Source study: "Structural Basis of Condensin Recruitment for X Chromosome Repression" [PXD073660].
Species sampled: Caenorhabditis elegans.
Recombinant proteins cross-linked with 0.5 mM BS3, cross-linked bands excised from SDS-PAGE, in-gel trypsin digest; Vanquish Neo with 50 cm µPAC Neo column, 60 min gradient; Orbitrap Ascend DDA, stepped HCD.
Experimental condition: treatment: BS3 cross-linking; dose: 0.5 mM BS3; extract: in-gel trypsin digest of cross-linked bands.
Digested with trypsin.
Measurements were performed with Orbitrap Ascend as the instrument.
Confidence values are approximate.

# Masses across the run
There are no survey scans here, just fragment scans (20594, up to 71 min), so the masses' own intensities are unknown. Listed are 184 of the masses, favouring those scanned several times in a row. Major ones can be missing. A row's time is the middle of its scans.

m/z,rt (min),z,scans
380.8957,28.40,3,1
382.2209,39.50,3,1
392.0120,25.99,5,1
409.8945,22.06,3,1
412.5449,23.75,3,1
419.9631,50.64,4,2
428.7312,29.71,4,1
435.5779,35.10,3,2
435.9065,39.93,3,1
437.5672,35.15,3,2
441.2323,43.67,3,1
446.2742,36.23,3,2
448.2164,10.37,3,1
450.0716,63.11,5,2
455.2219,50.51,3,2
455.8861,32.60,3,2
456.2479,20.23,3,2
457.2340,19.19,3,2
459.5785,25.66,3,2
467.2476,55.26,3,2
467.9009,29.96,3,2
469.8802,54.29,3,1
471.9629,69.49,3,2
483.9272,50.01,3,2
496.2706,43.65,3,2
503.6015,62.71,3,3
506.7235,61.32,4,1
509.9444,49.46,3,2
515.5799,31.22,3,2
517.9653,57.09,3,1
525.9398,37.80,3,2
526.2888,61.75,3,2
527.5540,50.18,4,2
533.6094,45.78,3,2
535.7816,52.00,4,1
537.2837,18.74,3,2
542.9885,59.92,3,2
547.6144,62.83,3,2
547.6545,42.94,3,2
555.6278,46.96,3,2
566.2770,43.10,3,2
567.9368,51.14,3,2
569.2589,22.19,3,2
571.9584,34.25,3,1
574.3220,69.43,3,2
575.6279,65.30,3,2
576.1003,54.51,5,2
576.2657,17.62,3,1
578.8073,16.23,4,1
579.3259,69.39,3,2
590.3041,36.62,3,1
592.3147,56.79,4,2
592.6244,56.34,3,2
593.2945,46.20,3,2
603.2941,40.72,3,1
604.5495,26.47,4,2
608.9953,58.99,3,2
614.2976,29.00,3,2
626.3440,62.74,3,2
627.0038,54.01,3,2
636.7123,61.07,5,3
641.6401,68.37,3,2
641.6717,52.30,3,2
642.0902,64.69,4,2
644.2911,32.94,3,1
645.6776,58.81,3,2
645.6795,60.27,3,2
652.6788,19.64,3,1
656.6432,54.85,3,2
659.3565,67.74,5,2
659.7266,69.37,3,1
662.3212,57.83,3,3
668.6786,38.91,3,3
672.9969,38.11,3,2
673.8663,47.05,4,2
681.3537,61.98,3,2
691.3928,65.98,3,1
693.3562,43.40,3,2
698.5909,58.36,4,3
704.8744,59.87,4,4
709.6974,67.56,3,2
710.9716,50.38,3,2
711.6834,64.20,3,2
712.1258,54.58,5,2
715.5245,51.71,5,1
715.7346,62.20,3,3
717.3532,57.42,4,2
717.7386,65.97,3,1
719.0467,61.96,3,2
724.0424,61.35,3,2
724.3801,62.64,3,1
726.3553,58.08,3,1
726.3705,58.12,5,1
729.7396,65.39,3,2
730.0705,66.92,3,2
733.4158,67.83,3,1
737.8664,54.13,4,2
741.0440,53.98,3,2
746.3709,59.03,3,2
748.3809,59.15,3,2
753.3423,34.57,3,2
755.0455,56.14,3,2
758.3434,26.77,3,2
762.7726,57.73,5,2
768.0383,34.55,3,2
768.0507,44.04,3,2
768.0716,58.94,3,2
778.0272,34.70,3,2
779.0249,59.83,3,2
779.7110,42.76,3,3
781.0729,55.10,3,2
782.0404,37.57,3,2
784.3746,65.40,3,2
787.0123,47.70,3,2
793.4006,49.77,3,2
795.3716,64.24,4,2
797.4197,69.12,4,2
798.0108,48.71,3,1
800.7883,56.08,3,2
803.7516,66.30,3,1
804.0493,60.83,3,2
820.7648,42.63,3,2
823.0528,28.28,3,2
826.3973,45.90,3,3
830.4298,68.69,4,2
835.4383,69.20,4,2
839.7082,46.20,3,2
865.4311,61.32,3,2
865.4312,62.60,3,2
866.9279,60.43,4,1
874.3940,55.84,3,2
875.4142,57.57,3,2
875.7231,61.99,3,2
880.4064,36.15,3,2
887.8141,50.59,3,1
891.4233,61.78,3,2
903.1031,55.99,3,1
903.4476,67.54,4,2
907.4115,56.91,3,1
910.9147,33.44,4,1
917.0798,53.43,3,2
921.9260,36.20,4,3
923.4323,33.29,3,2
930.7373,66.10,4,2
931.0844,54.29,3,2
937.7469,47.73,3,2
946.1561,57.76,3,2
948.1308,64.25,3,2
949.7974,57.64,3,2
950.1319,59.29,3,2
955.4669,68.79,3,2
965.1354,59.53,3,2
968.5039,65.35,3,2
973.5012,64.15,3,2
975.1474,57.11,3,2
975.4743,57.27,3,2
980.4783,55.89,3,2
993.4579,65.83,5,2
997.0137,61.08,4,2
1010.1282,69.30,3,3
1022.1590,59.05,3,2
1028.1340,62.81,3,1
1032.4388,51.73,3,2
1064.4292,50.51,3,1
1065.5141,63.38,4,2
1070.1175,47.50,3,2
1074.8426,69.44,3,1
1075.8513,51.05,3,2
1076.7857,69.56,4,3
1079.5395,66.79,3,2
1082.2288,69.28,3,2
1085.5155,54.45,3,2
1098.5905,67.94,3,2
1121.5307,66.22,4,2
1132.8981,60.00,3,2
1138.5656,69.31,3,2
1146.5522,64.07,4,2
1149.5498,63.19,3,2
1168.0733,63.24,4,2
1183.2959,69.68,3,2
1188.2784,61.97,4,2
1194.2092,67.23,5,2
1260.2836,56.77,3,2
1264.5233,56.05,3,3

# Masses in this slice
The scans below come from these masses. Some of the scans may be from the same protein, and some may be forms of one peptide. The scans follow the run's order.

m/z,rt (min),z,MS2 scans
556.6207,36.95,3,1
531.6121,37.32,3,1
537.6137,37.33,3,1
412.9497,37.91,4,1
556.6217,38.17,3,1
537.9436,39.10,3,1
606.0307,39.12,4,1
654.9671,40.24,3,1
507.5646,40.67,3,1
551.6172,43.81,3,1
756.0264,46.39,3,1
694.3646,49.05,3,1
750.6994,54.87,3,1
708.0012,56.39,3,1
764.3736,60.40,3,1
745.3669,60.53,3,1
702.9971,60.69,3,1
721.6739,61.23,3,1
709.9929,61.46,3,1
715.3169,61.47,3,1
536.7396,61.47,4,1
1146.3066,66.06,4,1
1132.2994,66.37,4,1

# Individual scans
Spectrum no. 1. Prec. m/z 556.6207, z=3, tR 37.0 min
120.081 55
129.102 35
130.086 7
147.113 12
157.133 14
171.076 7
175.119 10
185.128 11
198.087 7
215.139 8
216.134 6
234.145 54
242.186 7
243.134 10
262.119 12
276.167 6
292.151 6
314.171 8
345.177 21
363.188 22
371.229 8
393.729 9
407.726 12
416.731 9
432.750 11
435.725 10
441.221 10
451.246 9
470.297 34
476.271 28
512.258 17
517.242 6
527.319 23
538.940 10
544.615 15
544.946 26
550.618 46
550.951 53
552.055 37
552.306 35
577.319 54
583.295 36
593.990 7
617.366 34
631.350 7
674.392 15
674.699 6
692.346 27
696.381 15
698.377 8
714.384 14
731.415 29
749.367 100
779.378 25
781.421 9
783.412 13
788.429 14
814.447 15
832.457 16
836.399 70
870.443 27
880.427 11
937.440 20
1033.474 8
Possible identities:
1. KLEVFNTSD(cam)TLESK | 0.75
Labelled peaks: {"147.113": "y1 +K", "234.145": "y2 +S", "363.188": "y3 +E", "476.271": "y4 +L", "577.319": "y5 +T", "749.367": "y6 +D(cam)", "836.399": "y7 +S", "937.440": "y8 +T", "242.186": "b2 +KL", "371.229": "b3 +E", "470.297": "b4 +V", "617.366": "b5 +F", "731.415": "b6 +N", "832.457": "b7 +T", "416.731": "b7²⁺", "129.102": "y1-H2O", "130.086": "y1-NH3", "216.134": "y2-H2O", "345.177": "y3-H2O", "1033.474": "y9-H2O", "517.242": "y9-H2O²⁺", "714.384": "b6-NH3", "814.447": "b7-H2O", "407.726": "b7-H2O²⁺", "451.246": "b8-H2O²⁺", "550.618": "precursor-H2O³⁺", "550.951": "precursor-NH3³⁺", "215.139": "internal TL", "243.134": "internal LE", "262.119": "internal FN", "120.081": "imm(F)"}

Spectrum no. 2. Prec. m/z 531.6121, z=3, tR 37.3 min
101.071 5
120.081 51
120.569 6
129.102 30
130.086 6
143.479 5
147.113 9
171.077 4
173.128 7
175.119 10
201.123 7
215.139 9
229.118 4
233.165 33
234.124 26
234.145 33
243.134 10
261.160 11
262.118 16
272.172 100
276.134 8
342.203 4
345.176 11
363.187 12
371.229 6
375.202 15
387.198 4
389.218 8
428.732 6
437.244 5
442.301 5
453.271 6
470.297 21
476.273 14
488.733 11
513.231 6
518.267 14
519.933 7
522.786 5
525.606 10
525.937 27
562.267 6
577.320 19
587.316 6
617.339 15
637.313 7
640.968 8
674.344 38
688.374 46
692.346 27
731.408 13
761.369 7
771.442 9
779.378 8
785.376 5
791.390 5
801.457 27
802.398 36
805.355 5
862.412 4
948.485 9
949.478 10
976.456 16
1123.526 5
Possible identities:
1. KLEVFNT(-h2o)SDTLESK | 0.80
2. KLEVFNTS(-h2o)DTLESK | 0.10
Same sequence; the site is what is uncertain.
Labelled peaks for the leading candidate: {"147.113": "y1 +K", "234.145": "y2 +S", "363.187": "y3 +E", "476.273": "y4 +L", "577.320": "y5 +T", "692.346": "y6 +D", "779.378": "y7 +S", "862.412": "y8 +T(-h2o)", "976.456": "y9 +N", "488.733": "y9²⁺", "1123.526": "y10 +F", "562.267": "y10²⁺", "371.229": "b3 +KLE", "470.297": "b4 +V", "731.408": "b6 +FN", "129.102": "y1-H2O", "130.086": "y1-NH3", "345.176": "y3-H2O", "761.369": "y7-H2O", "453.271": "b4-NH3", "442.301": "a4", "525.606": "precursor-H2O³⁺", "525.937": "precursor-NH3³⁺", "342.203": "internal LEV", "120.081": "imm(F)"}

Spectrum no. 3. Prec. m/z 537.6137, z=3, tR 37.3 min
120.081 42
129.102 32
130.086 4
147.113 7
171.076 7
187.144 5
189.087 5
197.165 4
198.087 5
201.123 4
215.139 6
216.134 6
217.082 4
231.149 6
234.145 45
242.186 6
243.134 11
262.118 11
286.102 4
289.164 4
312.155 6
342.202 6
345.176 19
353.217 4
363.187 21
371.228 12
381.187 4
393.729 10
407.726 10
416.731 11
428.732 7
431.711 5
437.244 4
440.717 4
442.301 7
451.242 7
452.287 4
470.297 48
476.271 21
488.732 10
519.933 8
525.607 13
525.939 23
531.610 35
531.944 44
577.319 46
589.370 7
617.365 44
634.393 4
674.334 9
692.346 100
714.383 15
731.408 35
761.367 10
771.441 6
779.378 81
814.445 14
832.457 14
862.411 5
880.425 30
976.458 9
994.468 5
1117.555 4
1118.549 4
Possible identities:
1. KLEVFNTSDTLESK | 0.99
Labelled peaks: {"147.113": "y1 +K", "234.145": "y2 +S", "363.187": "y3 +E", "476.271": "y4 +L", "577.319": "y5 +T", "289.164": "y5²⁺", "692.346": "y6 +D", "779.378": "y7 +S", "880.425": "y8 +T", "440.717": "y8²⁺", "994.468": "y9 +N", "242.186": "b2 +KL", "371.228": "b3 +E", "470.297": "b4 +V", "617.365": "b5 +F", "731.408": "b6 +N", "832.457": "b7 +T", "416.731": "b7²⁺", "129.102": "y1-H2O", "130.086": "y1-NH3", "216.134": "y2-H2O", "345.176": "y3-H2O", "674.334": "y6-H2O", "761.367": "y7-H2O", "381.187": "y7-H2O²⁺", "862.411": "y8-H2O", "431.711": "y8-H2O²⁺", "976.458": "y9-H2O", "488.732": "y9-H2O²⁺", "353.217": "b3-H2O", "452.287": "b4-H2O", "714.383": "b6-NH3", "814.445": "b7-H2O", "407.726": "b7-H2O²⁺", "451.242": "b8-H2O²⁺", "1117.555": "b10-H2O", "442.301": "a4", "589.370": "a5", "531.610": "precursor-H2O³⁺", "531.944": "precursor-NH3³⁺", "171.076": "internal TS-H2O", "187.144": "internal TL-CO", "189.087": "internal TS", "215.139": "internal TL", "217.082": "internal DT", "243.134": "internal LE", "262.118": "internal FN", "342.202": "internal LEV", "120.081": "imm(F)", "1118.549": "b10-H2O isotope"}

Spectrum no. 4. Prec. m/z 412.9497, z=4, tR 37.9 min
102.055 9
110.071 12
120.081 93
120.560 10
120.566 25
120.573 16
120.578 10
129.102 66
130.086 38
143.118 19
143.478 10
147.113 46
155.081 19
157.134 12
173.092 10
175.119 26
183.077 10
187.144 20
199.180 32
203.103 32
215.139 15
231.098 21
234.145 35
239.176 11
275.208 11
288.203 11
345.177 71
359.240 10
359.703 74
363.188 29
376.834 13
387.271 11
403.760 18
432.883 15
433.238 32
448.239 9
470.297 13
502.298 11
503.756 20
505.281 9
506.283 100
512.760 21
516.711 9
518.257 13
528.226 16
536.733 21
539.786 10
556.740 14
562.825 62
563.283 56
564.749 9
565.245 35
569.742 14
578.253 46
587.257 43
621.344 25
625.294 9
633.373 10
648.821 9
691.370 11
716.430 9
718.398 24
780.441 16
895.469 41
Against scan 3, this peptide measures about 37.95 Da heavier. Recurring here: that scan's b4, y1, y2 and y3.
Possible identities:
1. KLEVFNTSDTLESK + a calcium ion in place of two protons (+37.947 Da) (site open) | 0.90
Labelled peaks: {"147.113": "y1 +K", "234.145": "y2 +S", "363.188": "y3 +E", "516.711": "y9²⁺", "470.297": "b4", "536.733": "b9²⁺", "587.257": "b10²⁺ +T", "129.102": "y1-H2O", "130.086": "y1-NH3", "345.177": "y3-H2O", "173.092": "y3-H2O²⁺", "528.226": "b9-NH3²⁺", "578.253": "b10-H2O²⁺", "102.055": "imm(E)", "120.081": "imm(F)"}

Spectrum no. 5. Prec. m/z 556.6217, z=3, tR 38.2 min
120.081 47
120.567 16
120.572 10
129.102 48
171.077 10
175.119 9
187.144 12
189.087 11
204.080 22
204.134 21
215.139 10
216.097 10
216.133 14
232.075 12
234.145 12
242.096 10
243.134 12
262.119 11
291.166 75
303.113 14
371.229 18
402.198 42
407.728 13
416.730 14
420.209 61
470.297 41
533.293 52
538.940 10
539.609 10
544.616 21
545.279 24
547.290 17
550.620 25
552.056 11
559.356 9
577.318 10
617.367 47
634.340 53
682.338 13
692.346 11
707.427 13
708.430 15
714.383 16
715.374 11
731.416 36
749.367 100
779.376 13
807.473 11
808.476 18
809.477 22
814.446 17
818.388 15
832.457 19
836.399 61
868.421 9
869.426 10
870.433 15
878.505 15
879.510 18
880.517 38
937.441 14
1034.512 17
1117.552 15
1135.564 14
Against scan 3, this peptide measures about 57.02 Da heavier. Recurring here: scan 3's b3, b4, b5, b7 and b7²⁺. Moved by the same mass: scan 3's y1 to 204.134, y2 to 291.166, y3 to 420.209, y4 to 533.293, y5 to 634.340.
Possible identities:
1. KLEVFNTSDTLESK(cam) | 0.65
2. KLEVFNTSDTLE(cam)SK | 0.10
Same sequence; the site is what is uncertain.
Labelled peaks for the leading candidate: {"204.134": "y1 +K(cam)", "291.166": "y2 +S", "420.209": "y3 +E", "533.293": "y4 +L", "634.340": "y5 +T", "749.367": "y6 +D", "836.399": "y7 +S", "937.441": "y8 +T", "371.229": "b3 +KLE", "470.297": "b4 +V", "617.367": "b5 +F", "832.457": "b7 +NT", "416.730": "b7²⁺", "1034.512": "b9 +SD", "1135.564": "b10 +T", "402.198": "y3-H2O", "818.388": "y7-H2O", "714.383": "b6-NH3", "814.446": "b7-H2O", "407.728": "b7-H2O²⁺", "1117.552": "b10-H2O", "550.620": "precursor-H2O³⁺", "171.077": "internal TS-H2O", "187.144": "internal TL-CO", "189.087": "internal TS", "215.139": "internal TL", "216.097": "internal NT", "243.134": "internal LE", "262.119": "internal FN", "120.081": "imm(F)"}

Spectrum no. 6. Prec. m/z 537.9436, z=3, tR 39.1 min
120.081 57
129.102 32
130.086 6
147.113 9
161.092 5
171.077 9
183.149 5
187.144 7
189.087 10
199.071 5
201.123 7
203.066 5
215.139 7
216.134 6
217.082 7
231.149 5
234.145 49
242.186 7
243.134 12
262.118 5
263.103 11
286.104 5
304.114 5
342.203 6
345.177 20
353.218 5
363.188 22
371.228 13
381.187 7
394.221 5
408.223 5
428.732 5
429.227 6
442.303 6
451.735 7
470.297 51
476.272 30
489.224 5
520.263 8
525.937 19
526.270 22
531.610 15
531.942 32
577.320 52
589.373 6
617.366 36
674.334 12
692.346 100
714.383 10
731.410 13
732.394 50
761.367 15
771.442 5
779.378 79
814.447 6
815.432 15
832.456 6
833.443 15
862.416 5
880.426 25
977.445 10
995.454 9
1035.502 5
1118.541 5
Compared with scan 3, this peptide measures about 0.99 Da heavier. Recurring here: scan 3's y1, y2, y3, y4, y5, y6, y7 and y8. Shifted by that mass: scan 3's b6 to 732.394, b7 to 833.443, y9 to 995.454.
Possible identities:
1. KLEVFN(deam)TSDTLESK | 0.98
Labelled peaks: {"147.113": "y1 +K", "234.145": "y2 +S", "363.188": "y3 +E", "476.272": "y4 +L", "577.320": "y5 +T", "692.346": "y6 +D", "779.378": "y7 +S", "880.426": "y8 +T", "995.454": "y9 +N(deam)", "242.186": "b2 +KL", "371.228": "b3 +E", "470.297": "b4 +V", "617.366": "b5 +F", "732.394": "b6 +N(deam)", "833.443": "b7 +T", "1035.502": "b9 +SD", "129.102": "y1-H2O", "130.086": "y1-NH3", "216.134": "y2-H2O", "345.177": "y3-H2O", "674.334": "y6-H2O", "761.367": "y7-H2O", "381.187": "y7-H2O²⁺", "862.416": "y8-H2O", "977.445": "y9-H2O", "489.224": "y9-H2O²⁺", "353.218": "b3-H2O", "714.383": "b6-H2O", "815.432": "b7-H2O", "408.223": "b7-H2O²⁺", "451.735": "b8-H2O²⁺", "1118.541": "b10-H2O", "442.303": "a4", "589.373": "a5", "531.942": "precursor-H2O³⁺", "161.092": "internal TS-CO", "171.077": "internal TS-H2O", "187.144": "internal TL-CO", "189.087": "internal TS", "199.071": "internal N(deam)T-H2O", "203.066": "internal SD", "215.139": "internal TL", "217.082": "internal N(deam)T", "243.134": "internal LE", "263.103": "internal FN(deam)", "286.104": "internal N(deam)TS-H2O", "304.114": "internal N(deam)TS", "342.203": "internal LEV", "120.081": "imm(F)"}

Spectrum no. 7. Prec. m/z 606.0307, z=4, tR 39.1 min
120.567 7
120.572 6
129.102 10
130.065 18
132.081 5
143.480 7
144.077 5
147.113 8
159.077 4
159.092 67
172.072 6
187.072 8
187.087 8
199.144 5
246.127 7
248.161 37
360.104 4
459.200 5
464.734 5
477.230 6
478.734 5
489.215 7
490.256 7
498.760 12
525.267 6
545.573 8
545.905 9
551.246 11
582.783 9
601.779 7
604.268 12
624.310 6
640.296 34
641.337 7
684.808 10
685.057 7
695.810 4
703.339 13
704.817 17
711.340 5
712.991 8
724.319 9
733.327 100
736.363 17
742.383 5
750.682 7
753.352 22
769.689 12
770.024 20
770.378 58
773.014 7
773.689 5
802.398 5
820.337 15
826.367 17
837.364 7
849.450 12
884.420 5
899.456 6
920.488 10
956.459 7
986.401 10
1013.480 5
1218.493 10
Possible identities:
1. NGIRAEEWGEDDEAIMKNDTK | 0.99
Labelled peaks: {"147.113": "y1 +K", "248.161": "y2 +T", "477.230": "y4 +ND", "736.363": "y6 +MK", "246.127": "y6³⁺", "849.450": "y7 +I", "920.488": "y8 +A", "525.267": "y9²⁺ +E", "582.783": "y10²⁺ +D", "640.296": "y11²⁺ +D", "704.817": "y12²⁺ +E", "733.327": "y13²⁺ +G", "826.367": "y14²⁺ +W", "551.246": "y14³⁺", "712.991": "y18³⁺", "750.682": "y19³⁺ +I", "769.689": "y20³⁺ +G", "172.072": "b2 +NG", "641.337": "b6", "770.378": "b7 +E", "956.459": "b8 +W", "478.734": "b8²⁺", "1013.480": "b9 +G", "129.102": "y1-H2O", "695.810": "y12-H2O²⁺", "724.319": "y13-H2O²⁺", "624.310": "b6-NH3", "753.352": "b7-NH3", "144.077": "a2", "742.383": "a7", "601.779": "precursor-NH3⁴⁺", "159.077": "internal GE-CO", "187.072": "internal GE", "360.104": "internal EDD", "489.215": "internal MKND", "159.092": "imm(W)", "770.024": "y20³⁺ isotope"}

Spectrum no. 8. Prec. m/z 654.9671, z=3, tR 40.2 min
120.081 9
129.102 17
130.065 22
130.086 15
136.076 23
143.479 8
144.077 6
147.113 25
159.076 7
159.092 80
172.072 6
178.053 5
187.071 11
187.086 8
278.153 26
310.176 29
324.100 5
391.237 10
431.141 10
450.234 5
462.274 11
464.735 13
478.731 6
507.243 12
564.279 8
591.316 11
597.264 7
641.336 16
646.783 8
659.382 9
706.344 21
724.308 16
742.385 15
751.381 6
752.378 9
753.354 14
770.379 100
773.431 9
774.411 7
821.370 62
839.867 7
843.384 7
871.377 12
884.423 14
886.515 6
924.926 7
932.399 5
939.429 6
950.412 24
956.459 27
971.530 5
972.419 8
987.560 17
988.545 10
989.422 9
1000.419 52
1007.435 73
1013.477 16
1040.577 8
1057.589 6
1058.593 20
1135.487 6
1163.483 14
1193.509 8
Against scan 7, this peptide measures about 458.21 Da lighter. Shared peaks include that scan's b2, b6, b7, b8, b8²⁺, b9 and y1. Moved by the same mass, divided by the ion's charge: scan 7's y6 to 278.153 (y2 here), y7 to 391.237 (y3 here), y8 to 462.274 (y4 here), y14²⁺ to 597.264 (y10²⁺ here).
Possible identities:
1. NGIRAEEWGEDDEAIMK | 0.99
Labelled peaks: {"147.113": "y1 +K", "278.153": "y2 +M", "391.237": "y3 +I", "462.274": "y4 +A", "591.316": "y5 +E", "706.344": "y6 +D", "821.370": "y7 +D", "950.412": "y8 +E", "1007.435": "y9 +G", "1193.509": "y10 +W", "597.264": "y10²⁺", "839.867": "y14²⁺", "924.926": "y16²⁺ +GI", "172.072": "b2 +NG", "641.336": "b6", "770.379": "b7 +E", "956.459": "b8 +W", "478.731": "b8²⁺", "1013.477": "b9 +G", "507.243": "b9²⁺", "129.102": "y1-H2O", "130.086": "y1-NH3", "932.399": "y8-H2O", "989.422": "y9-H2O", "753.354": "b7-NH3", "939.429": "b8-NH3", "144.077": "a2", "742.385": "a7", "159.076": "internal GE-CO", "187.071": "internal GE", "431.141": "internal DDEA", "159.092": "imm(W)"}

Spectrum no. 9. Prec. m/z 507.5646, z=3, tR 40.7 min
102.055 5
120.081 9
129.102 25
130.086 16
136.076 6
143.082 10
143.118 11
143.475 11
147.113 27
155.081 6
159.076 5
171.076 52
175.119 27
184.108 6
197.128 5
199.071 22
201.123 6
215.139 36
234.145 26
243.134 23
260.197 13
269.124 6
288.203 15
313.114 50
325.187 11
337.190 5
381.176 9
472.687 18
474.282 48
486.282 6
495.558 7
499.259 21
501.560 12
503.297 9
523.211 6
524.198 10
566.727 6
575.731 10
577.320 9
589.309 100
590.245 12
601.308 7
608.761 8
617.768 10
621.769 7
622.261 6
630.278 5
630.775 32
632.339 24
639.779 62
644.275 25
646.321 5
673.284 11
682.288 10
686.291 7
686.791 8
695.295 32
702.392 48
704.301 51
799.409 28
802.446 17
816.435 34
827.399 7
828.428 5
Against scan 3, this peptide measures about 90.15 Da lighter. The peaks in common include scan 3's y1, y2 and y5.
Possible identities:
1. LEVFNTSDTLESK and a calcium ion in place of two protons (+37.947 Da), position not fixed by the fragments | 0.90
Labelled peaks: {"147.113": "y1 +K", "234.145": "y2 +S", "577.320": "y5 +TLE", "590.245": "y10²⁺", "639.779": "y11²⁺ +V", "704.301": "y12²⁺ +E", "243.134": "b2 +LE", "129.102": "y1-H2O", "130.086": "y1-NH3", "630.775": "y11-H2O²⁺", "695.295": "y12-H2O²⁺", "215.139": "a2", "501.560": "precursor-H2O³⁺", "102.055": "imm(E)", "120.081": "imm(F)"}

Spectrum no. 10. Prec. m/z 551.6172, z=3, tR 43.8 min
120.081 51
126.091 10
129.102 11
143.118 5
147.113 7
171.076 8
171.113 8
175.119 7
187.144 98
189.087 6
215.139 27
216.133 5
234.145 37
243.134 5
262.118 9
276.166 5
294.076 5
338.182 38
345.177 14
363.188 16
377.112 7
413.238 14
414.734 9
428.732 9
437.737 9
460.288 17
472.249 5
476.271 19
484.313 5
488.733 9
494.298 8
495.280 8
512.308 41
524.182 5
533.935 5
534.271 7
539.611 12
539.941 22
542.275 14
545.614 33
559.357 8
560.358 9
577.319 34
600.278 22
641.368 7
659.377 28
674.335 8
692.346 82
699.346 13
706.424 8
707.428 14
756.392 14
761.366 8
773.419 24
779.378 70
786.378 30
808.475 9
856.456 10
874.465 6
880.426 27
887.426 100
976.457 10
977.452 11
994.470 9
Relative to scan 3, this peptide measures about 42.01 Da heavier. Recurring here: that scan's y2, y3, y4, y5, y6, y7, y8 and y9. Moved by the same mass: scan 3's b3 to 413.238, b4 to 512.308, b5 to 659.377, b6 to 773.419, b7 to 874.465.
Possible identities:
1. (ac)-KLEVFNTSDTLESK | 0.90
Labelled peaks: {"147.113": "y1 +K", "234.145": "y2 +S", "363.188": "y3 +E", "476.271": "y4 +L", "577.319": "y5 +T", "692.346": "y6 +D", "779.378": "y7 +S", "880.426": "y8 +T", "994.470": "y9 +N", "171.113": "b1 +(ac)-K", "413.238": "b3 +LE", "512.308": "b4 +V", "659.377": "b5 +F", "773.419": "b6 +N", "874.465": "b7 +T", "437.737": "b7²⁺", "129.102": "y1-H2O", "216.133": "y2-H2O", "345.177": "y3-H2O", "674.335": "y6-H2O", "761.366": "y7-H2O", "976.457": "y9-H2O", "488.733": "y9-H2O²⁺", "494.298": "b4-H2O", "495.280": "b4-NH3", "641.368": "b5-H2O", "756.392": "b6-NH3", "856.456": "b7-H2O", "428.732": "b7-H2O²⁺", "472.249": "b8-H2O²⁺", "143.118": "a1", "484.313": "a4", "545.614": "precursor-H2O³⁺", "171.076": "internal TS-H2O", "187.144": "internal TL-CO", "189.087": "internal TS", "215.139": "internal TL", "243.134": "internal LE", "262.118": "internal FN", "120.081": "imm(F)"}

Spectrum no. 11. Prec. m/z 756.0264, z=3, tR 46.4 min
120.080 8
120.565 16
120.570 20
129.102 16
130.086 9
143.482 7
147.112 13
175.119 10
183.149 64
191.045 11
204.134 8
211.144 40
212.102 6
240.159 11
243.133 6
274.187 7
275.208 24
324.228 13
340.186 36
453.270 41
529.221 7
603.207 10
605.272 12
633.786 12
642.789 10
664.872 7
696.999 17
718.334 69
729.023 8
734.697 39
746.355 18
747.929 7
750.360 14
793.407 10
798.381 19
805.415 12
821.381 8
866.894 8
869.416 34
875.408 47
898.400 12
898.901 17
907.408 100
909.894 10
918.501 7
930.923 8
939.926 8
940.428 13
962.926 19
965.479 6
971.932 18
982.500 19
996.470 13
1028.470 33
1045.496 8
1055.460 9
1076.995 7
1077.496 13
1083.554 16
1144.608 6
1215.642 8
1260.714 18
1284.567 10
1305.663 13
Possible identities:
1. LPIEPNEM(ox)DQTLANM(ox)FDKK | 0.99
Labelled peaks: {"147.112": "y1 +K", "275.208": "y2 +K", "798.381": "y6", "869.416": "y7 +A", "982.500": "y8 +L", "1083.554": "y9 +T", "907.408": "y15²⁺", "971.932": "y16²⁺ +E", "1028.470": "y17²⁺ +I", "1076.995": "y18²⁺ +P", "718.334": "y18³⁺", "211.144": "b2 +LP", "324.228": "b3 +I", "453.270": "b4 +E", "793.407": "b7 +PNE", "1055.460": "b9 +M(ox)D", "1284.567": "b11 +QT", "129.102": "y1-H2O", "130.086": "y1-NH3", "805.415": "y7-CH4SO", "918.501": "y8-CH4SO", "965.479": "y8-NH3", "875.408": "y15-CH4SO²⁺", "898.400": "y15-H2O²⁺", "898.901": "y15-NH3²⁺", "939.926": "y16-CH4SO²⁺", "962.926": "y16-H2O²⁺", "996.470": "y17-CH4SO²⁺", "183.149": "a2", "734.697": "precursor-CH4SO³⁺", "750.360": "precursor-NH3³⁺", "212.102": "internal PN", "243.133": "internal IE", "340.186": "internal PIE", "603.207": "internal PNEM(ox)D", "120.080": "imm(F)", "940.428": "y16-CH4SO²⁺ isotope", "1077.496": "y18²⁺ isotope"}

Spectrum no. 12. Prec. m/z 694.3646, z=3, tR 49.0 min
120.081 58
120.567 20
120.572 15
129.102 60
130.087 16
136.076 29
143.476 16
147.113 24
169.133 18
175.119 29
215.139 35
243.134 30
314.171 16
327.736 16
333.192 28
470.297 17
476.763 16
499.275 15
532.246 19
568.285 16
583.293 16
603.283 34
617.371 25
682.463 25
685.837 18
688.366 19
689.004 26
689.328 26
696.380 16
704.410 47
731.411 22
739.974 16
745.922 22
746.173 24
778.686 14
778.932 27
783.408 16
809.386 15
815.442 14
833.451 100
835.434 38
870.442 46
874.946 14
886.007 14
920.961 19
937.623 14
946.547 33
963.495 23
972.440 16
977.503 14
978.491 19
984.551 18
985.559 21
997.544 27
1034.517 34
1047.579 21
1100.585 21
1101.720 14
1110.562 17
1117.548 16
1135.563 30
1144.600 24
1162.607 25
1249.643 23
Possible identities:
1. KLEVFNTSDTLESK(cam)VWK | 0.40
Labelled peaks: {"147.113": "y1 +K", "333.192": "y2 +W", "704.410": "y5 +SK(cam)V", "833.451": "y6 +E", "946.547": "y7 +L", "1047.579": "y8 +T", "1162.607": "y9 +D", "1249.643": "y10 +S", "470.297": "b4", "617.371": "b5 +F", "731.411": "b6 +N", "1034.517": "b9 +TSD", "1135.563": "b10 +T", "568.285": "b10²⁺", "874.946": "b15²⁺", "129.102": "y1-H2O", "130.087": "y1-NH3", "1144.600": "y9-H2O", "1117.548": "b10-H2O", "688.366": "precursor-H2O³⁺", "120.081": "imm(F)"}

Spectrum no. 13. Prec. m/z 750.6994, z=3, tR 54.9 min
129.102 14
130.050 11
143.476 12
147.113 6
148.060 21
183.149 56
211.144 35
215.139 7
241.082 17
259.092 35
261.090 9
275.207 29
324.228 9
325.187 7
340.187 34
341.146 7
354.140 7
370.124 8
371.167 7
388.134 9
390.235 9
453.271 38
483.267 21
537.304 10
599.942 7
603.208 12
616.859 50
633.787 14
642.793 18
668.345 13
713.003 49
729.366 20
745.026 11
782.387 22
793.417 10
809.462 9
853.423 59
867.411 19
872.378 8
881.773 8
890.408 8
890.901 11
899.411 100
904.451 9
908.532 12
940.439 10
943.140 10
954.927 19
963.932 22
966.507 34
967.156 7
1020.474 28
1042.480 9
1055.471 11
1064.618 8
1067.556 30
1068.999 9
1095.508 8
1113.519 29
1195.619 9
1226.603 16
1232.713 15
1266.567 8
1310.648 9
Against scan 11, the neutral mass is about 15.98 Da lighter. Shared peaks include scan 11's b2, b3, b4, b9, y1 and y2. Shifted by that mass, divided by the ion's charge: that scan's y6 to 782.387, y7 to 853.423, y8 to 966.507, y9 to 1067.556, y15²⁺ to 899.411.
Possible identities:
1. LPIEPNEM(ox)DQTLANMFDKK | 0.99
Labelled peaks: {"147.113": "y1 +K", "275.207": "y2 +K", "390.235": "y3 +D", "537.304": "y4 +F", "668.345": "y5 +M", "782.387": "y6 +N", "853.423": "y7 +A", "966.507": "y8 +L", "1067.556": "y9 +T", "1195.619": "y10 +Q", "1310.648": "y11 +D", "899.411": "y15²⁺", "963.932": "y16²⁺ +E", "1020.474": "y17²⁺ +I", "1068.999": "y18²⁺ +P", "713.003": "y18³⁺", "211.144": "b2 +LP", "324.228": "b3 +I", "453.271": "b4 +E", "940.439": "b8", "1055.471": "b9 +D", "129.102": "y1-H2O", "867.411": "y15-CH4SO²⁺", "890.408": "y15-H2O²⁺", "890.901": "y15-NH3²⁺", "954.927": "y16-H2O²⁺", "1266.567": "b11-H2O", "183.149": "a2", "729.366": "precursor-CH4SO³⁺", "745.026": "precursor-NH3³⁺", "215.139": "internal TL", "340.187": "internal PIE", "341.146": "internal EPN", "603.208": "internal PNEM(ox)D"}
Probably co-isolated: GAGGQPTTSDLGAIVEEEEMEE [z=3] - y1 148.060, b5 371.167, b10 872.378, b12 1042.480, b13 1113.519, b14 1226.603

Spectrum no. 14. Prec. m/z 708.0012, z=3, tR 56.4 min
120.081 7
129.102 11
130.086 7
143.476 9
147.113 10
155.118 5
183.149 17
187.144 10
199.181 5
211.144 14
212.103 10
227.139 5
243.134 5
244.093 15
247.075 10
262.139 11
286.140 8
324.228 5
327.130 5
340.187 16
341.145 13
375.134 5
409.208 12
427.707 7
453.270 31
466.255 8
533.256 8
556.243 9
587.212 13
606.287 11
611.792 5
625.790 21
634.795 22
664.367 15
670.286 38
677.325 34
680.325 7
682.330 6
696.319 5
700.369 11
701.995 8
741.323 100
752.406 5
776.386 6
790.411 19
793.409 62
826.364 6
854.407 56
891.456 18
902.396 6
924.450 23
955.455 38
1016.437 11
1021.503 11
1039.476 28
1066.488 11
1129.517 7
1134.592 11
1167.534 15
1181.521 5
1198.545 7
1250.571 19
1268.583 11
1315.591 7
Against scan 13, the neutral mass is about 128.09 Da lighter. Recurring here: scan 13's b2, b3, b4 and y1. Shifted by that mass: scan 13's y3 to 262.139 (y2 here), y4 to 409.208 (y3 here).
Possible identities:
1. LPIEPNEMDQTLANM(ox)FDK | 0.95
Labelled peaks: {"147.113": "y1 +K", "262.139": "y2 +D", "409.208": "y3 +F", "556.243": "y4 +M(ox)", "670.286": "y5 +N", "741.323": "y6 +A", "854.407": "y7 +L", "427.707": "y7²⁺", "955.455": "y8 +T", "1198.545": "y10 +DQ", "211.144": "b2 +LP", "324.228": "b3 +I", "453.270": "b4 +E", "664.367": "b6 +PN", "793.409": "b7 +E", "924.450": "b8 +M", "1039.476": "b9 +D", "1167.534": "b10 +Q", "1268.583": "b11 +T", "129.102": "y1-H2O", "130.086": "y1-NH3", "606.287": "y5-CH4SO", "327.130": "y5-NH3²⁺", "677.325": "y6-CH4SO", "790.411": "y7-CH4SO", "891.456": "y8-CH4SO", "1066.488": "y9-NH3", "533.256": "y9-H2O²⁺", "1181.521": "y10-NH3", "826.364": "y14-H2O²⁺", "776.386": "b7-NH3", "1250.571": "b11-H2O", "183.149": "a2", "701.995": "precursor-H2O³⁺", "212.103": "internal PN", "243.134": "internal IE", "244.093": "internal NE", "247.075": "internal MD", "340.187": "internal PIE", "341.145": "internal EPN", "375.134": "internal NEM", "587.212": "internal PNEMD", "680.325": "internal PIEPNE", "120.081": "imm(F)"}

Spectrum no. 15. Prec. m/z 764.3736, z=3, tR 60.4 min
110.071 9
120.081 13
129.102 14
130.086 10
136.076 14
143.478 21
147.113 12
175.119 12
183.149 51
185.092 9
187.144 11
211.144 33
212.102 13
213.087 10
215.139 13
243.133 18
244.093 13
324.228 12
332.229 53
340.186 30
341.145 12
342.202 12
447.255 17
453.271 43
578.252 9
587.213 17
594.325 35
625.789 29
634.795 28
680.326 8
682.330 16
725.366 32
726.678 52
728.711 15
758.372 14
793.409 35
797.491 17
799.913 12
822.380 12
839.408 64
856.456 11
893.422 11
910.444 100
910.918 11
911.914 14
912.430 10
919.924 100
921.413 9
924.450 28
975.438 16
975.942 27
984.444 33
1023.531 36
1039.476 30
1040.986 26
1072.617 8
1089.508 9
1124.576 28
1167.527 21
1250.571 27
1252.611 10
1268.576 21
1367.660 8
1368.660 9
Against scan 11, this peptide measures about 25.04 Da heavier. Recurring here: scan 11's b2, b3, b4, b7 and y1. Moved by the same mass, divided by the ion's charge: scan 11's y15²⁺ to 919.924, y16²⁺ to 984.444, y17²⁺ to 1040.986, y18²⁺ to 1089.508, y18³⁺ to 726.678.
Possible identities:
1. LPIEPNEMDQTLANMFDK(cam)K | 0.90
Labelled peaks: {"147.113": "y1 +K", "332.229": "y2 +K(cam)", "447.255": "y3 +D", "594.325": "y4 +F", "725.366": "y5 +M", "839.408": "y6 +N", "910.444": "y7 +A", "1023.531": "y8 +L", "1124.576": "y9 +T", "1367.660": "y11 +DQ", "919.924": "y15²⁺", "984.444": "y16²⁺ +E", "1040.986": "y17²⁺ +I", "1089.508": "y18²⁺ +P", "726.678": "y18³⁺", "211.144": "b2 +LP", "324.228": "b3 +I", "453.271": "b4 +E", "793.409": "b7 +PNE", "924.450": "b8 +M", "1039.476": "b9 +D", "1167.527": "b10 +Q", "1268.576": "b11 +T", "129.102": "y1-H2O", "130.086": "y1-NH3", "822.380": "y6-NH3", "893.422": "y7-NH3", "910.918": "y15-H2O²⁺", "975.438": "y16-H2O²⁺", "1250.571": "b11-H2O", "183.149": "a2", "758.372": "precursor-H2O³⁺", "187.144": "internal TL-CO", "212.102": "internal PN", "215.139": "internal TL", "243.133": "internal IE", "244.093": "internal NE", "340.186": "internal PIE", "341.145": "internal EPN", "587.213": "internal PNEMD", "680.326": "internal PIEPNE", "120.081": "imm(F)", "975.942": "y16-H2O²⁺ isotope", "1368.660": "y11 isotope"}

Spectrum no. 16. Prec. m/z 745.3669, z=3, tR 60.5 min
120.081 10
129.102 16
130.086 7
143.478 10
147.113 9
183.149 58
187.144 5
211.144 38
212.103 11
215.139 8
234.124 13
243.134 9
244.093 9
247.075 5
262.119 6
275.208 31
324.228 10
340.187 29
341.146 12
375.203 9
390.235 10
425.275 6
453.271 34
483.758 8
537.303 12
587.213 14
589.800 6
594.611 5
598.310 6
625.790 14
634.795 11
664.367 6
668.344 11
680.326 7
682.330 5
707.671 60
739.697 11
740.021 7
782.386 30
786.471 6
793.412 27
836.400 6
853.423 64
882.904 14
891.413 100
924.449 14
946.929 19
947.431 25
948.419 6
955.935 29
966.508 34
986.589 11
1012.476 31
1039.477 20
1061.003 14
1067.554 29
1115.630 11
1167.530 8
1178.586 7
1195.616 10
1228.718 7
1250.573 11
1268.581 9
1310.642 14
Against scan 15, the neutral mass is about 57.02 Da lighter. The peaks in common include that scan's b3, b4, b7, b8, b9, b10, b11 and y1. Shifted by that mass: scan 15's y2 to 275.208, y3 to 390.235, y4 to 537.303, y5 to 668.344, y6 to 782.386.
Possible identities:
1. LPIEPNEMDQTLANMFDKK | 0.99
Labelled peaks: {"147.113": "y1 +K", "275.208": "y2 +K", "390.235": "y3 +D", "537.303": "y4 +F", "668.344": "y5 +M", "782.386": "y6 +N", "853.423": "y7 +A", "966.508": "y8 +L", "483.758": "y8²⁺", "1067.554": "y9 +T", "1195.616": "y10 +Q", "598.310": "y10²⁺", "1310.642": "y11 +D", "891.413": "y15²⁺", "955.935": "y16²⁺ +E", "1012.476": "y17²⁺ +I", "1061.003": "y18²⁺ +P", "707.671": "y18³⁺", "211.144": "b2 +LP", "324.228": "b3 +I", "453.271": "b4 +E", "664.367": "b6 +PN", "793.412": "b7 +E", "924.449": "b8 +M", "1039.477": "b9 +D", "1167.530": "b10 +Q", "1268.581": "b11 +T", "129.102": "y1-H2O", "130.086": "y1-NH3", "836.400": "y7-NH3", "1178.586": "y10-NH3", "589.800": "y10-NH3²⁺", "882.904": "y15-NH3²⁺", "946.929": "y16-H2O²⁺", "1250.573": "b11-H2O", "183.149": "a2", "425.275": "a4", "739.697": "precursor-NH3³⁺", "187.144": "internal TL-CO", "212.103": "internal PN", "215.139": "internal TL", "243.134": "internal IE", "244.093": "internal NE", "247.075": "internal MD", "340.187": "internal PIE", "341.146": "internal EPN", "587.213": "internal PNEMD", "680.326": "internal PIEPNE", "120.081": "imm(F)", "947.431": "y16-H2O²⁺ isotope"}

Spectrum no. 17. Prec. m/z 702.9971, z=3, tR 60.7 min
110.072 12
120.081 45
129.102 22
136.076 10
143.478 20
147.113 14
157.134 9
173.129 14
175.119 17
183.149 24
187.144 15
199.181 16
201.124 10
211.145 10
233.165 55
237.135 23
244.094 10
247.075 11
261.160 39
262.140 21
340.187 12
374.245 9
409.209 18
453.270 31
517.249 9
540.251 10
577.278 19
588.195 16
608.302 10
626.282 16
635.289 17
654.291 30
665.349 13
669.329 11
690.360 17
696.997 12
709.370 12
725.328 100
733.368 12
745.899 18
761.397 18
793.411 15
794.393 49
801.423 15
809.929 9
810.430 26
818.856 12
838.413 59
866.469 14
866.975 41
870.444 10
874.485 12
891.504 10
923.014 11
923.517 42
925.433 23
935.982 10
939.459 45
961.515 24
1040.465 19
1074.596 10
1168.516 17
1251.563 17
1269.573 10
Compared with scan 14, the neutral mass is about 15.01 Da lighter. The peaks in common include that scan's b2, b4, y1, y2 and y3.
Possible identities:
1. LPIEPN(deam)EMDQTLANMFDK | 0.95
Labelled peaks: {"147.113": "y1 +K", "262.140": "y2 +D", "409.209": "y3 +F", "540.251": "y4 +M", "654.291": "y5 +N", "725.328": "y6 +A", "838.413": "y7 +L", "939.459": "y8 +T", "211.145": "b2 +LP", "453.270": "b4 +IE", "665.349": "b6 +PN(deam)", "794.393": "b7 +E", "925.433": "b8 +M", "1040.465": "b9 +D", "1168.516": "b10 +Q", "1269.573": "b11 +T", "129.102": "y1-H2O", "818.856": "y14-H2O²⁺", "1251.563": "b11-H2O", "183.149": "a2", "696.997": "precursor-H2O³⁺", "244.094": "internal DQ", "247.075": "internal MD", "340.187": "internal PIE", "588.195": "internal PN(deam)EMD", "120.081": "imm(F)"}

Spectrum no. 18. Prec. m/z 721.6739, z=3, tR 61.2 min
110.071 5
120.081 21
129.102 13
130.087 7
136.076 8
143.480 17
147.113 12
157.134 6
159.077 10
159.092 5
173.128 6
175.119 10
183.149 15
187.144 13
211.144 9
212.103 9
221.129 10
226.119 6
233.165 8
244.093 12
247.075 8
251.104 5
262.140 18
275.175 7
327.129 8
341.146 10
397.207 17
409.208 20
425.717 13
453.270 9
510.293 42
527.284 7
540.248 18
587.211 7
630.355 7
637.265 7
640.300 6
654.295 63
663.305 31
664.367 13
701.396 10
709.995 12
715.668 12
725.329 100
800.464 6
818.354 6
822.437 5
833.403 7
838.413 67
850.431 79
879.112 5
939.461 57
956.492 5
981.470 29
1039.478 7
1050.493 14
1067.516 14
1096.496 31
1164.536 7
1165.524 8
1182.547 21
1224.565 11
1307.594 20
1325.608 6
Compared with scan 14, this peptide measures about 41.02 Da heavier. The peaks in common include that scan's b2, b4, b6, y1, y2 and y3.
Possible identities:
1. LPIEPNE(cam)MDQTLANMFDK | 0.55
2. LPIE(cam)PNEMDQTLANMFDK | 0.15
Same sequence; the site is what is uncertain.
Labelled peaks for the leading candidate: {"147.113": "y1 +K", "262.140": "y2 +D", "409.208": "y3 +F", "540.248": "y4 +M", "654.295": "y5 +N", "725.329": "y6 +A", "838.413": "y7 +L", "939.461": "y8 +T", "1067.516": "y9 +Q", "1182.547": "y10 +D", "211.144": "b2 +LP", "453.270": "b4 +IE", "664.367": "b6 +PN", "850.431": "b7 +E(cam)", "981.470": "b8 +M", "1096.496": "b9 +D", "1224.565": "b10 +Q", "1325.608": "b11 +T", "129.102": "y1-H2O", "130.087": "y1-NH3", "637.265": "y5-NH3", "1050.493": "y9-NH3", "1164.536": "y10-H2O", "1165.524": "y10-NH3", "833.403": "b7-NH3", "1307.594": "b11-H2O", "183.149": "a2", "822.437": "a7", "715.668": "precursor-H2O³⁺", "212.103": "internal PN", "244.093": "internal DQ", "247.075": "internal MD", "341.146": "internal EPN", "120.081": "imm(F)"}

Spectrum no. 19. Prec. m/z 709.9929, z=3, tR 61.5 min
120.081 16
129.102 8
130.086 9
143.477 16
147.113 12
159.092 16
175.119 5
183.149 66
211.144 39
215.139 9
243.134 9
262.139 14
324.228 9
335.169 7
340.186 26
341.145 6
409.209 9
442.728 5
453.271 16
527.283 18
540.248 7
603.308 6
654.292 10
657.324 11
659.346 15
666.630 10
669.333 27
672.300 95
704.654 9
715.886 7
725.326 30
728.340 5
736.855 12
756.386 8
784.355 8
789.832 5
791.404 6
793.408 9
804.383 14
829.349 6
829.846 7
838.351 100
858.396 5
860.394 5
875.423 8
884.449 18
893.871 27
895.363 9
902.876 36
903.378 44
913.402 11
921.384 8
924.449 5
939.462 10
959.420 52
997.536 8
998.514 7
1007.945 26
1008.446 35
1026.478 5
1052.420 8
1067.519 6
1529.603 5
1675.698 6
Compared with scan 14, this peptide measures about 5.98 Da heavier. Recurring here: scan 14's b2, b3, b4, b7, b8, y1, y2 and y3.
Possible identities:
1. LPIEPNEMDQTLANMFDK, carrying a sodium ion in place of a proton (+21.982 Da) at an undetermined site | 0.90
Labelled peaks: {"147.113": "y1 +K", "262.139": "y2 +D", "409.209": "y3 +F", "540.248": "y4 +M", "654.292": "y5 +N", "725.326": "y6 +A", "939.462": "y8 +TL", "1067.519": "y9 +Q", "789.832": "y13²⁺", "1675.698": "y14 +P", "838.351": "y14²⁺", "902.876": "y15²⁺ +E", "959.420": "y16²⁺ +I", "1007.945": "y17²⁺ +P", "672.300": "y17³⁺", "211.144": "b2 +LP", "324.228": "b3 +I", "453.271": "b4 +E", "793.408": "b7 +PNE", "924.449": "b8 +M", "129.102": "y1-H2O", "130.086": "y1-NH3", "829.349": "y14-H2O²⁺", "829.846": "y14-NH3²⁺", "893.871": "y15-H2O²⁺", "183.149": "a2", "215.139": "internal TL", "243.134": "internal IE", "340.186": "internal PIE", "341.145": "internal EPN", "120.081": "imm(F)", "903.378": "y15²⁺ isotope", "1008.446": "y17²⁺ isotope"}

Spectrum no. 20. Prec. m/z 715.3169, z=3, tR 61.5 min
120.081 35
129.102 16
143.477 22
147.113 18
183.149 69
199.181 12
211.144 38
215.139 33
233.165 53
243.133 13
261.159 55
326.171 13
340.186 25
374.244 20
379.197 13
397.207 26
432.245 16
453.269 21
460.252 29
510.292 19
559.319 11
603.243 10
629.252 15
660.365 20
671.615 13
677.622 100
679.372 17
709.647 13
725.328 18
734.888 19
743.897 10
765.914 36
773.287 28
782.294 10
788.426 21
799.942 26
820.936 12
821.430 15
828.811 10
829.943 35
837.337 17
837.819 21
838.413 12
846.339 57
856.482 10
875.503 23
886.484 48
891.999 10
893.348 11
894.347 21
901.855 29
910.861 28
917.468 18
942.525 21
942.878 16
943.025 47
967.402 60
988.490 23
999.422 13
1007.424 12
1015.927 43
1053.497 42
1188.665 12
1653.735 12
Possible identities:
1. LPIEPNEMDQTLANMFDK with a calcium ion in place of two protons (+37.947 Da) (unlocalised) | 0.40
Labelled peaks: {"147.113": "y1 +K", "725.328": "y6", "838.413": "y7 +L", "846.339": "y14²⁺", "910.861": "y15²⁺ +E", "967.402": "y16²⁺ +I", "1015.927": "y17²⁺ +P", "677.622": "y17³⁺", "211.144": "b2 +LP", "453.269": "b4 +IE", "129.102": "y1-H2O", "837.337": "y14-H2O²⁺", "837.819": "y14-NH3²⁺", "901.855": "y15-H2O²⁺", "1007.424": "y17-NH3²⁺", "183.149": "a2", "709.647": "precursor-NH3³⁺", "340.186": "internal PIE", "120.081": "imm(F)"}

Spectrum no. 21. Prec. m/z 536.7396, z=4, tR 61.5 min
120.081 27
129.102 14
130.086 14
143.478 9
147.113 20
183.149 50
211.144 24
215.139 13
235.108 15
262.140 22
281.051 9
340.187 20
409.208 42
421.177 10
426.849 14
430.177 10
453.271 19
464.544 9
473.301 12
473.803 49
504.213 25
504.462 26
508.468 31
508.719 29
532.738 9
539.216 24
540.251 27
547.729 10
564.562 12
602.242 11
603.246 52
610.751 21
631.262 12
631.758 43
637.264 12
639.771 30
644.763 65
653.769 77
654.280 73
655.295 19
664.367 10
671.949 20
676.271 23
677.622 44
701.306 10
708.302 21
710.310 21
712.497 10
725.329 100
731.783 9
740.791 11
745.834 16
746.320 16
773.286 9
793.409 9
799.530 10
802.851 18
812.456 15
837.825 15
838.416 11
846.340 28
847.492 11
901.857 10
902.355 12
Against scan 19, this peptide measures about 15.97 Da heavier. The peaks in common include scan 19's b2, b4, b7, y1, y2, y3, y4 and y6. Moved by the same mass, divided by the ion's charge: scan 19's y14²⁺ to 846.340.
Possible identities:
1. LPIEPNEMDQTLANMFDK + a calcium ion in place of two protons (+37.947 Da) (site open) | 0.90
Labelled peaks: {"147.113": "y1 +K", "262.140": "y2 +D", "409.208": "y3 +F", "540.251": "y4 +M", "725.329": "y6 +AN", "838.416": "y7 +L", "610.751": "y10²⁺ +D(ca)QT", "676.271": "y11²⁺ +M", "740.791": "y12²⁺ +E", "846.340": "y14²⁺ +PN", "508.468": "y17⁴⁺ +PIE", "211.144": "b2 +LP", "453.271": "b4 +IE", "664.367": "b6 +PN", "793.409": "b7 +E", "129.102": "y1-H2O", "130.086": "y1-NH3", "637.264": "y5-NH3", "708.302": "y6-NH3", "602.242": "y10-NH3²⁺", "731.783": "y12-H2O²⁺", "837.825": "y14-NH3²⁺", "901.857": "y15-H2O²⁺", "902.355": "y15-NH3²⁺", "183.149": "a2", "215.139": "internal TL", "340.187": "internal PIE", "120.081": "imm(F)", "508.719": "y17⁴⁺ isotope"}

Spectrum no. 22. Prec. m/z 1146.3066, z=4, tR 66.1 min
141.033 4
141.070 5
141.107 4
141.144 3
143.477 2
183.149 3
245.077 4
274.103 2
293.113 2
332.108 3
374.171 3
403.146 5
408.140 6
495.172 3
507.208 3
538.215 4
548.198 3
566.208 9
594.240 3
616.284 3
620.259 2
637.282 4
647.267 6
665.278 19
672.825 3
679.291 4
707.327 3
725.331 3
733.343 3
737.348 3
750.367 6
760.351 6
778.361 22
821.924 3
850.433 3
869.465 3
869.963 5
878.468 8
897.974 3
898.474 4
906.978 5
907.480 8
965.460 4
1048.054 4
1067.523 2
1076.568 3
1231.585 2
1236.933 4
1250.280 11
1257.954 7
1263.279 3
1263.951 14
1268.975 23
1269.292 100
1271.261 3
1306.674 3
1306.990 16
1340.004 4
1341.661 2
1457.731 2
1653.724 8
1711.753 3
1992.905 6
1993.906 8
Possible identities: none found

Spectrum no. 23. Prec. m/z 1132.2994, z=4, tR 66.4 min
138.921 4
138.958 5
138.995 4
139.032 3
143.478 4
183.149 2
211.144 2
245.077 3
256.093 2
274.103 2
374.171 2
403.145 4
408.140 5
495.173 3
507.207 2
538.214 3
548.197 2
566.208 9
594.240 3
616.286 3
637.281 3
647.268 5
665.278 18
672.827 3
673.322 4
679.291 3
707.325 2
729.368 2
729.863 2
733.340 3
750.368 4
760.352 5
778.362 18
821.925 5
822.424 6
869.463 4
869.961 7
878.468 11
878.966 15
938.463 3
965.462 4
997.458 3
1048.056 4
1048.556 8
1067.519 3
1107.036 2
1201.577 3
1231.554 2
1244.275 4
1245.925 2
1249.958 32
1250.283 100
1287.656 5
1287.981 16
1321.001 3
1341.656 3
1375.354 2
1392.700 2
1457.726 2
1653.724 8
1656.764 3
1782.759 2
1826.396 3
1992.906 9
Possible identities:
1. ASDEYVLPPLEANDLDEHLIGKLPIEPNEMDQTLANMFDK with an M+1 precursor | 0.40
2. ASDEYVLPPLEAN(deam)DLDEHLIGKLPIEPNEMDQTLANMFDK | 0.15
The extra dalton could be deamidation or an isotope peak.
Labelled peaks for the leading candidate: {"1067.519": "y9", "1653.724": "y14", "1782.759": "y15 +E", "1992.906": "y17 +PI", "1249.958": "y33³⁺", "274.103": "b3 +ASD", "403.145": "b4 +E", "566.208": "b5 +Y", "665.278": "b6 +V", "778.362": "b7 +L", "707.325": "y6-H2O", "256.093": "b3-H2O", "548.197": "b5-H2O", "647.268": "b6-H2O", "760.352": "b7-H2O", "538.214": "a5", "637.281": "a6", "750.368": "a7", "408.140": "internal DEY", "495.173": "internal SDEY", "507.207": "internal DEYV", "1250.283": "y33³⁺ isotope"}

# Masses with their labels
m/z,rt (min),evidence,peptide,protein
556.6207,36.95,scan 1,KLEVFNTSD(cam)TLESK (uncertain),"dpy-26, if the peptide is right"
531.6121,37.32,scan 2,KLEVFNT(-h2o)SDTLESK (site uncertain),dpy-26
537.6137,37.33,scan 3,KLEVFNTSDTLESK,dpy-26
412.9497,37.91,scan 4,KLEVFNTSDTLESK with a calcium ion in place of two protons (+37.947 Da) (unlocalised),dpy-26
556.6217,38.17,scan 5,KLEVFNTSDTLESK(cam) (uncertain),"dpy-26, if the peptide is right"
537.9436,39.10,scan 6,KLEVFN(deam)TSDTLESK,dpy-26
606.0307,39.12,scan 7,NGIRAEEWGEDDEAIMKNDTK,dpy-26
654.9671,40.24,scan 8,NGIRAEEWGEDDEAIMK,dpy-26
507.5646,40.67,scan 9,LEVFNTSDTLESK with a calcium ion in place of two protons (+37.947 Da); the site is not settled,dpy-26
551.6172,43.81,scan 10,(ac)-KLEVFNTSDTLESK,dpy-26
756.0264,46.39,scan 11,LPIEPNEM(ox)DQTLANM(ox)FDKK,dpy-26
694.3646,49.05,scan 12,KLEVFNTSDTLESK(cam)VWK (only a guess),"dpy-26, if the peptide is right"
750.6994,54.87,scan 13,LPIEPNEM(ox)DQTLANMFDKK,dpy-26
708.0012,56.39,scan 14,LPIEPNEMDQTLANM(ox)FDK,dpy-26
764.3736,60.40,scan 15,LPIEPNEMDQTLANMFDK(cam)K,dpy-26
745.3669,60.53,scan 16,LPIEPNEMDQTLANMFDKK,dpy-26
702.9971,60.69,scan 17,LPIEPN(deam)EMDQTLANMFDK,dpy-26
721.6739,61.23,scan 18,LPIEPNE(cam)MDQTLANMFDK (uncertain),"dpy-26, if the peptide is right"
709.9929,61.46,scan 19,"LPIEPNEMDQTLANMFDK plus a sodium ion in place of a proton (+21.982 Da), site not determined",dpy-26
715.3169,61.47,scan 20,"LPIEPNEMDQTLANMFDK plus a calcium ion in place of two protons (+37.947 Da), site not determined (only a guess)","dpy-26, if the peptide is right"
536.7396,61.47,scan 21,"LPIEPNEMDQTLANMFDK and a calcium ion in place of two protons (+37.947 Da), position not fixed by the fragments",dpy-26
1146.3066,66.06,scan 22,not assigned,-
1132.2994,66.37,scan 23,ASDEYVLPPLEANDLDEHLIGKLPIEPNEMDQTLANMFDK with an M+1 precursor (only a guess),"dpy-26, if the peptide is right"

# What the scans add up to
- Scans 2, 3, 4, 6, 7, 8, 9, 10, 11, 13, 14, 15, 16, 17, 19 and 21: 6 peptides of Condensin complex subunit dpy-26 (dpy-26, G5EGE9). These scans cover residues 466-497 and 501-521 of its 1263 residues. Scans 1, 5, 12, 18, 20 and 23 may belong here too.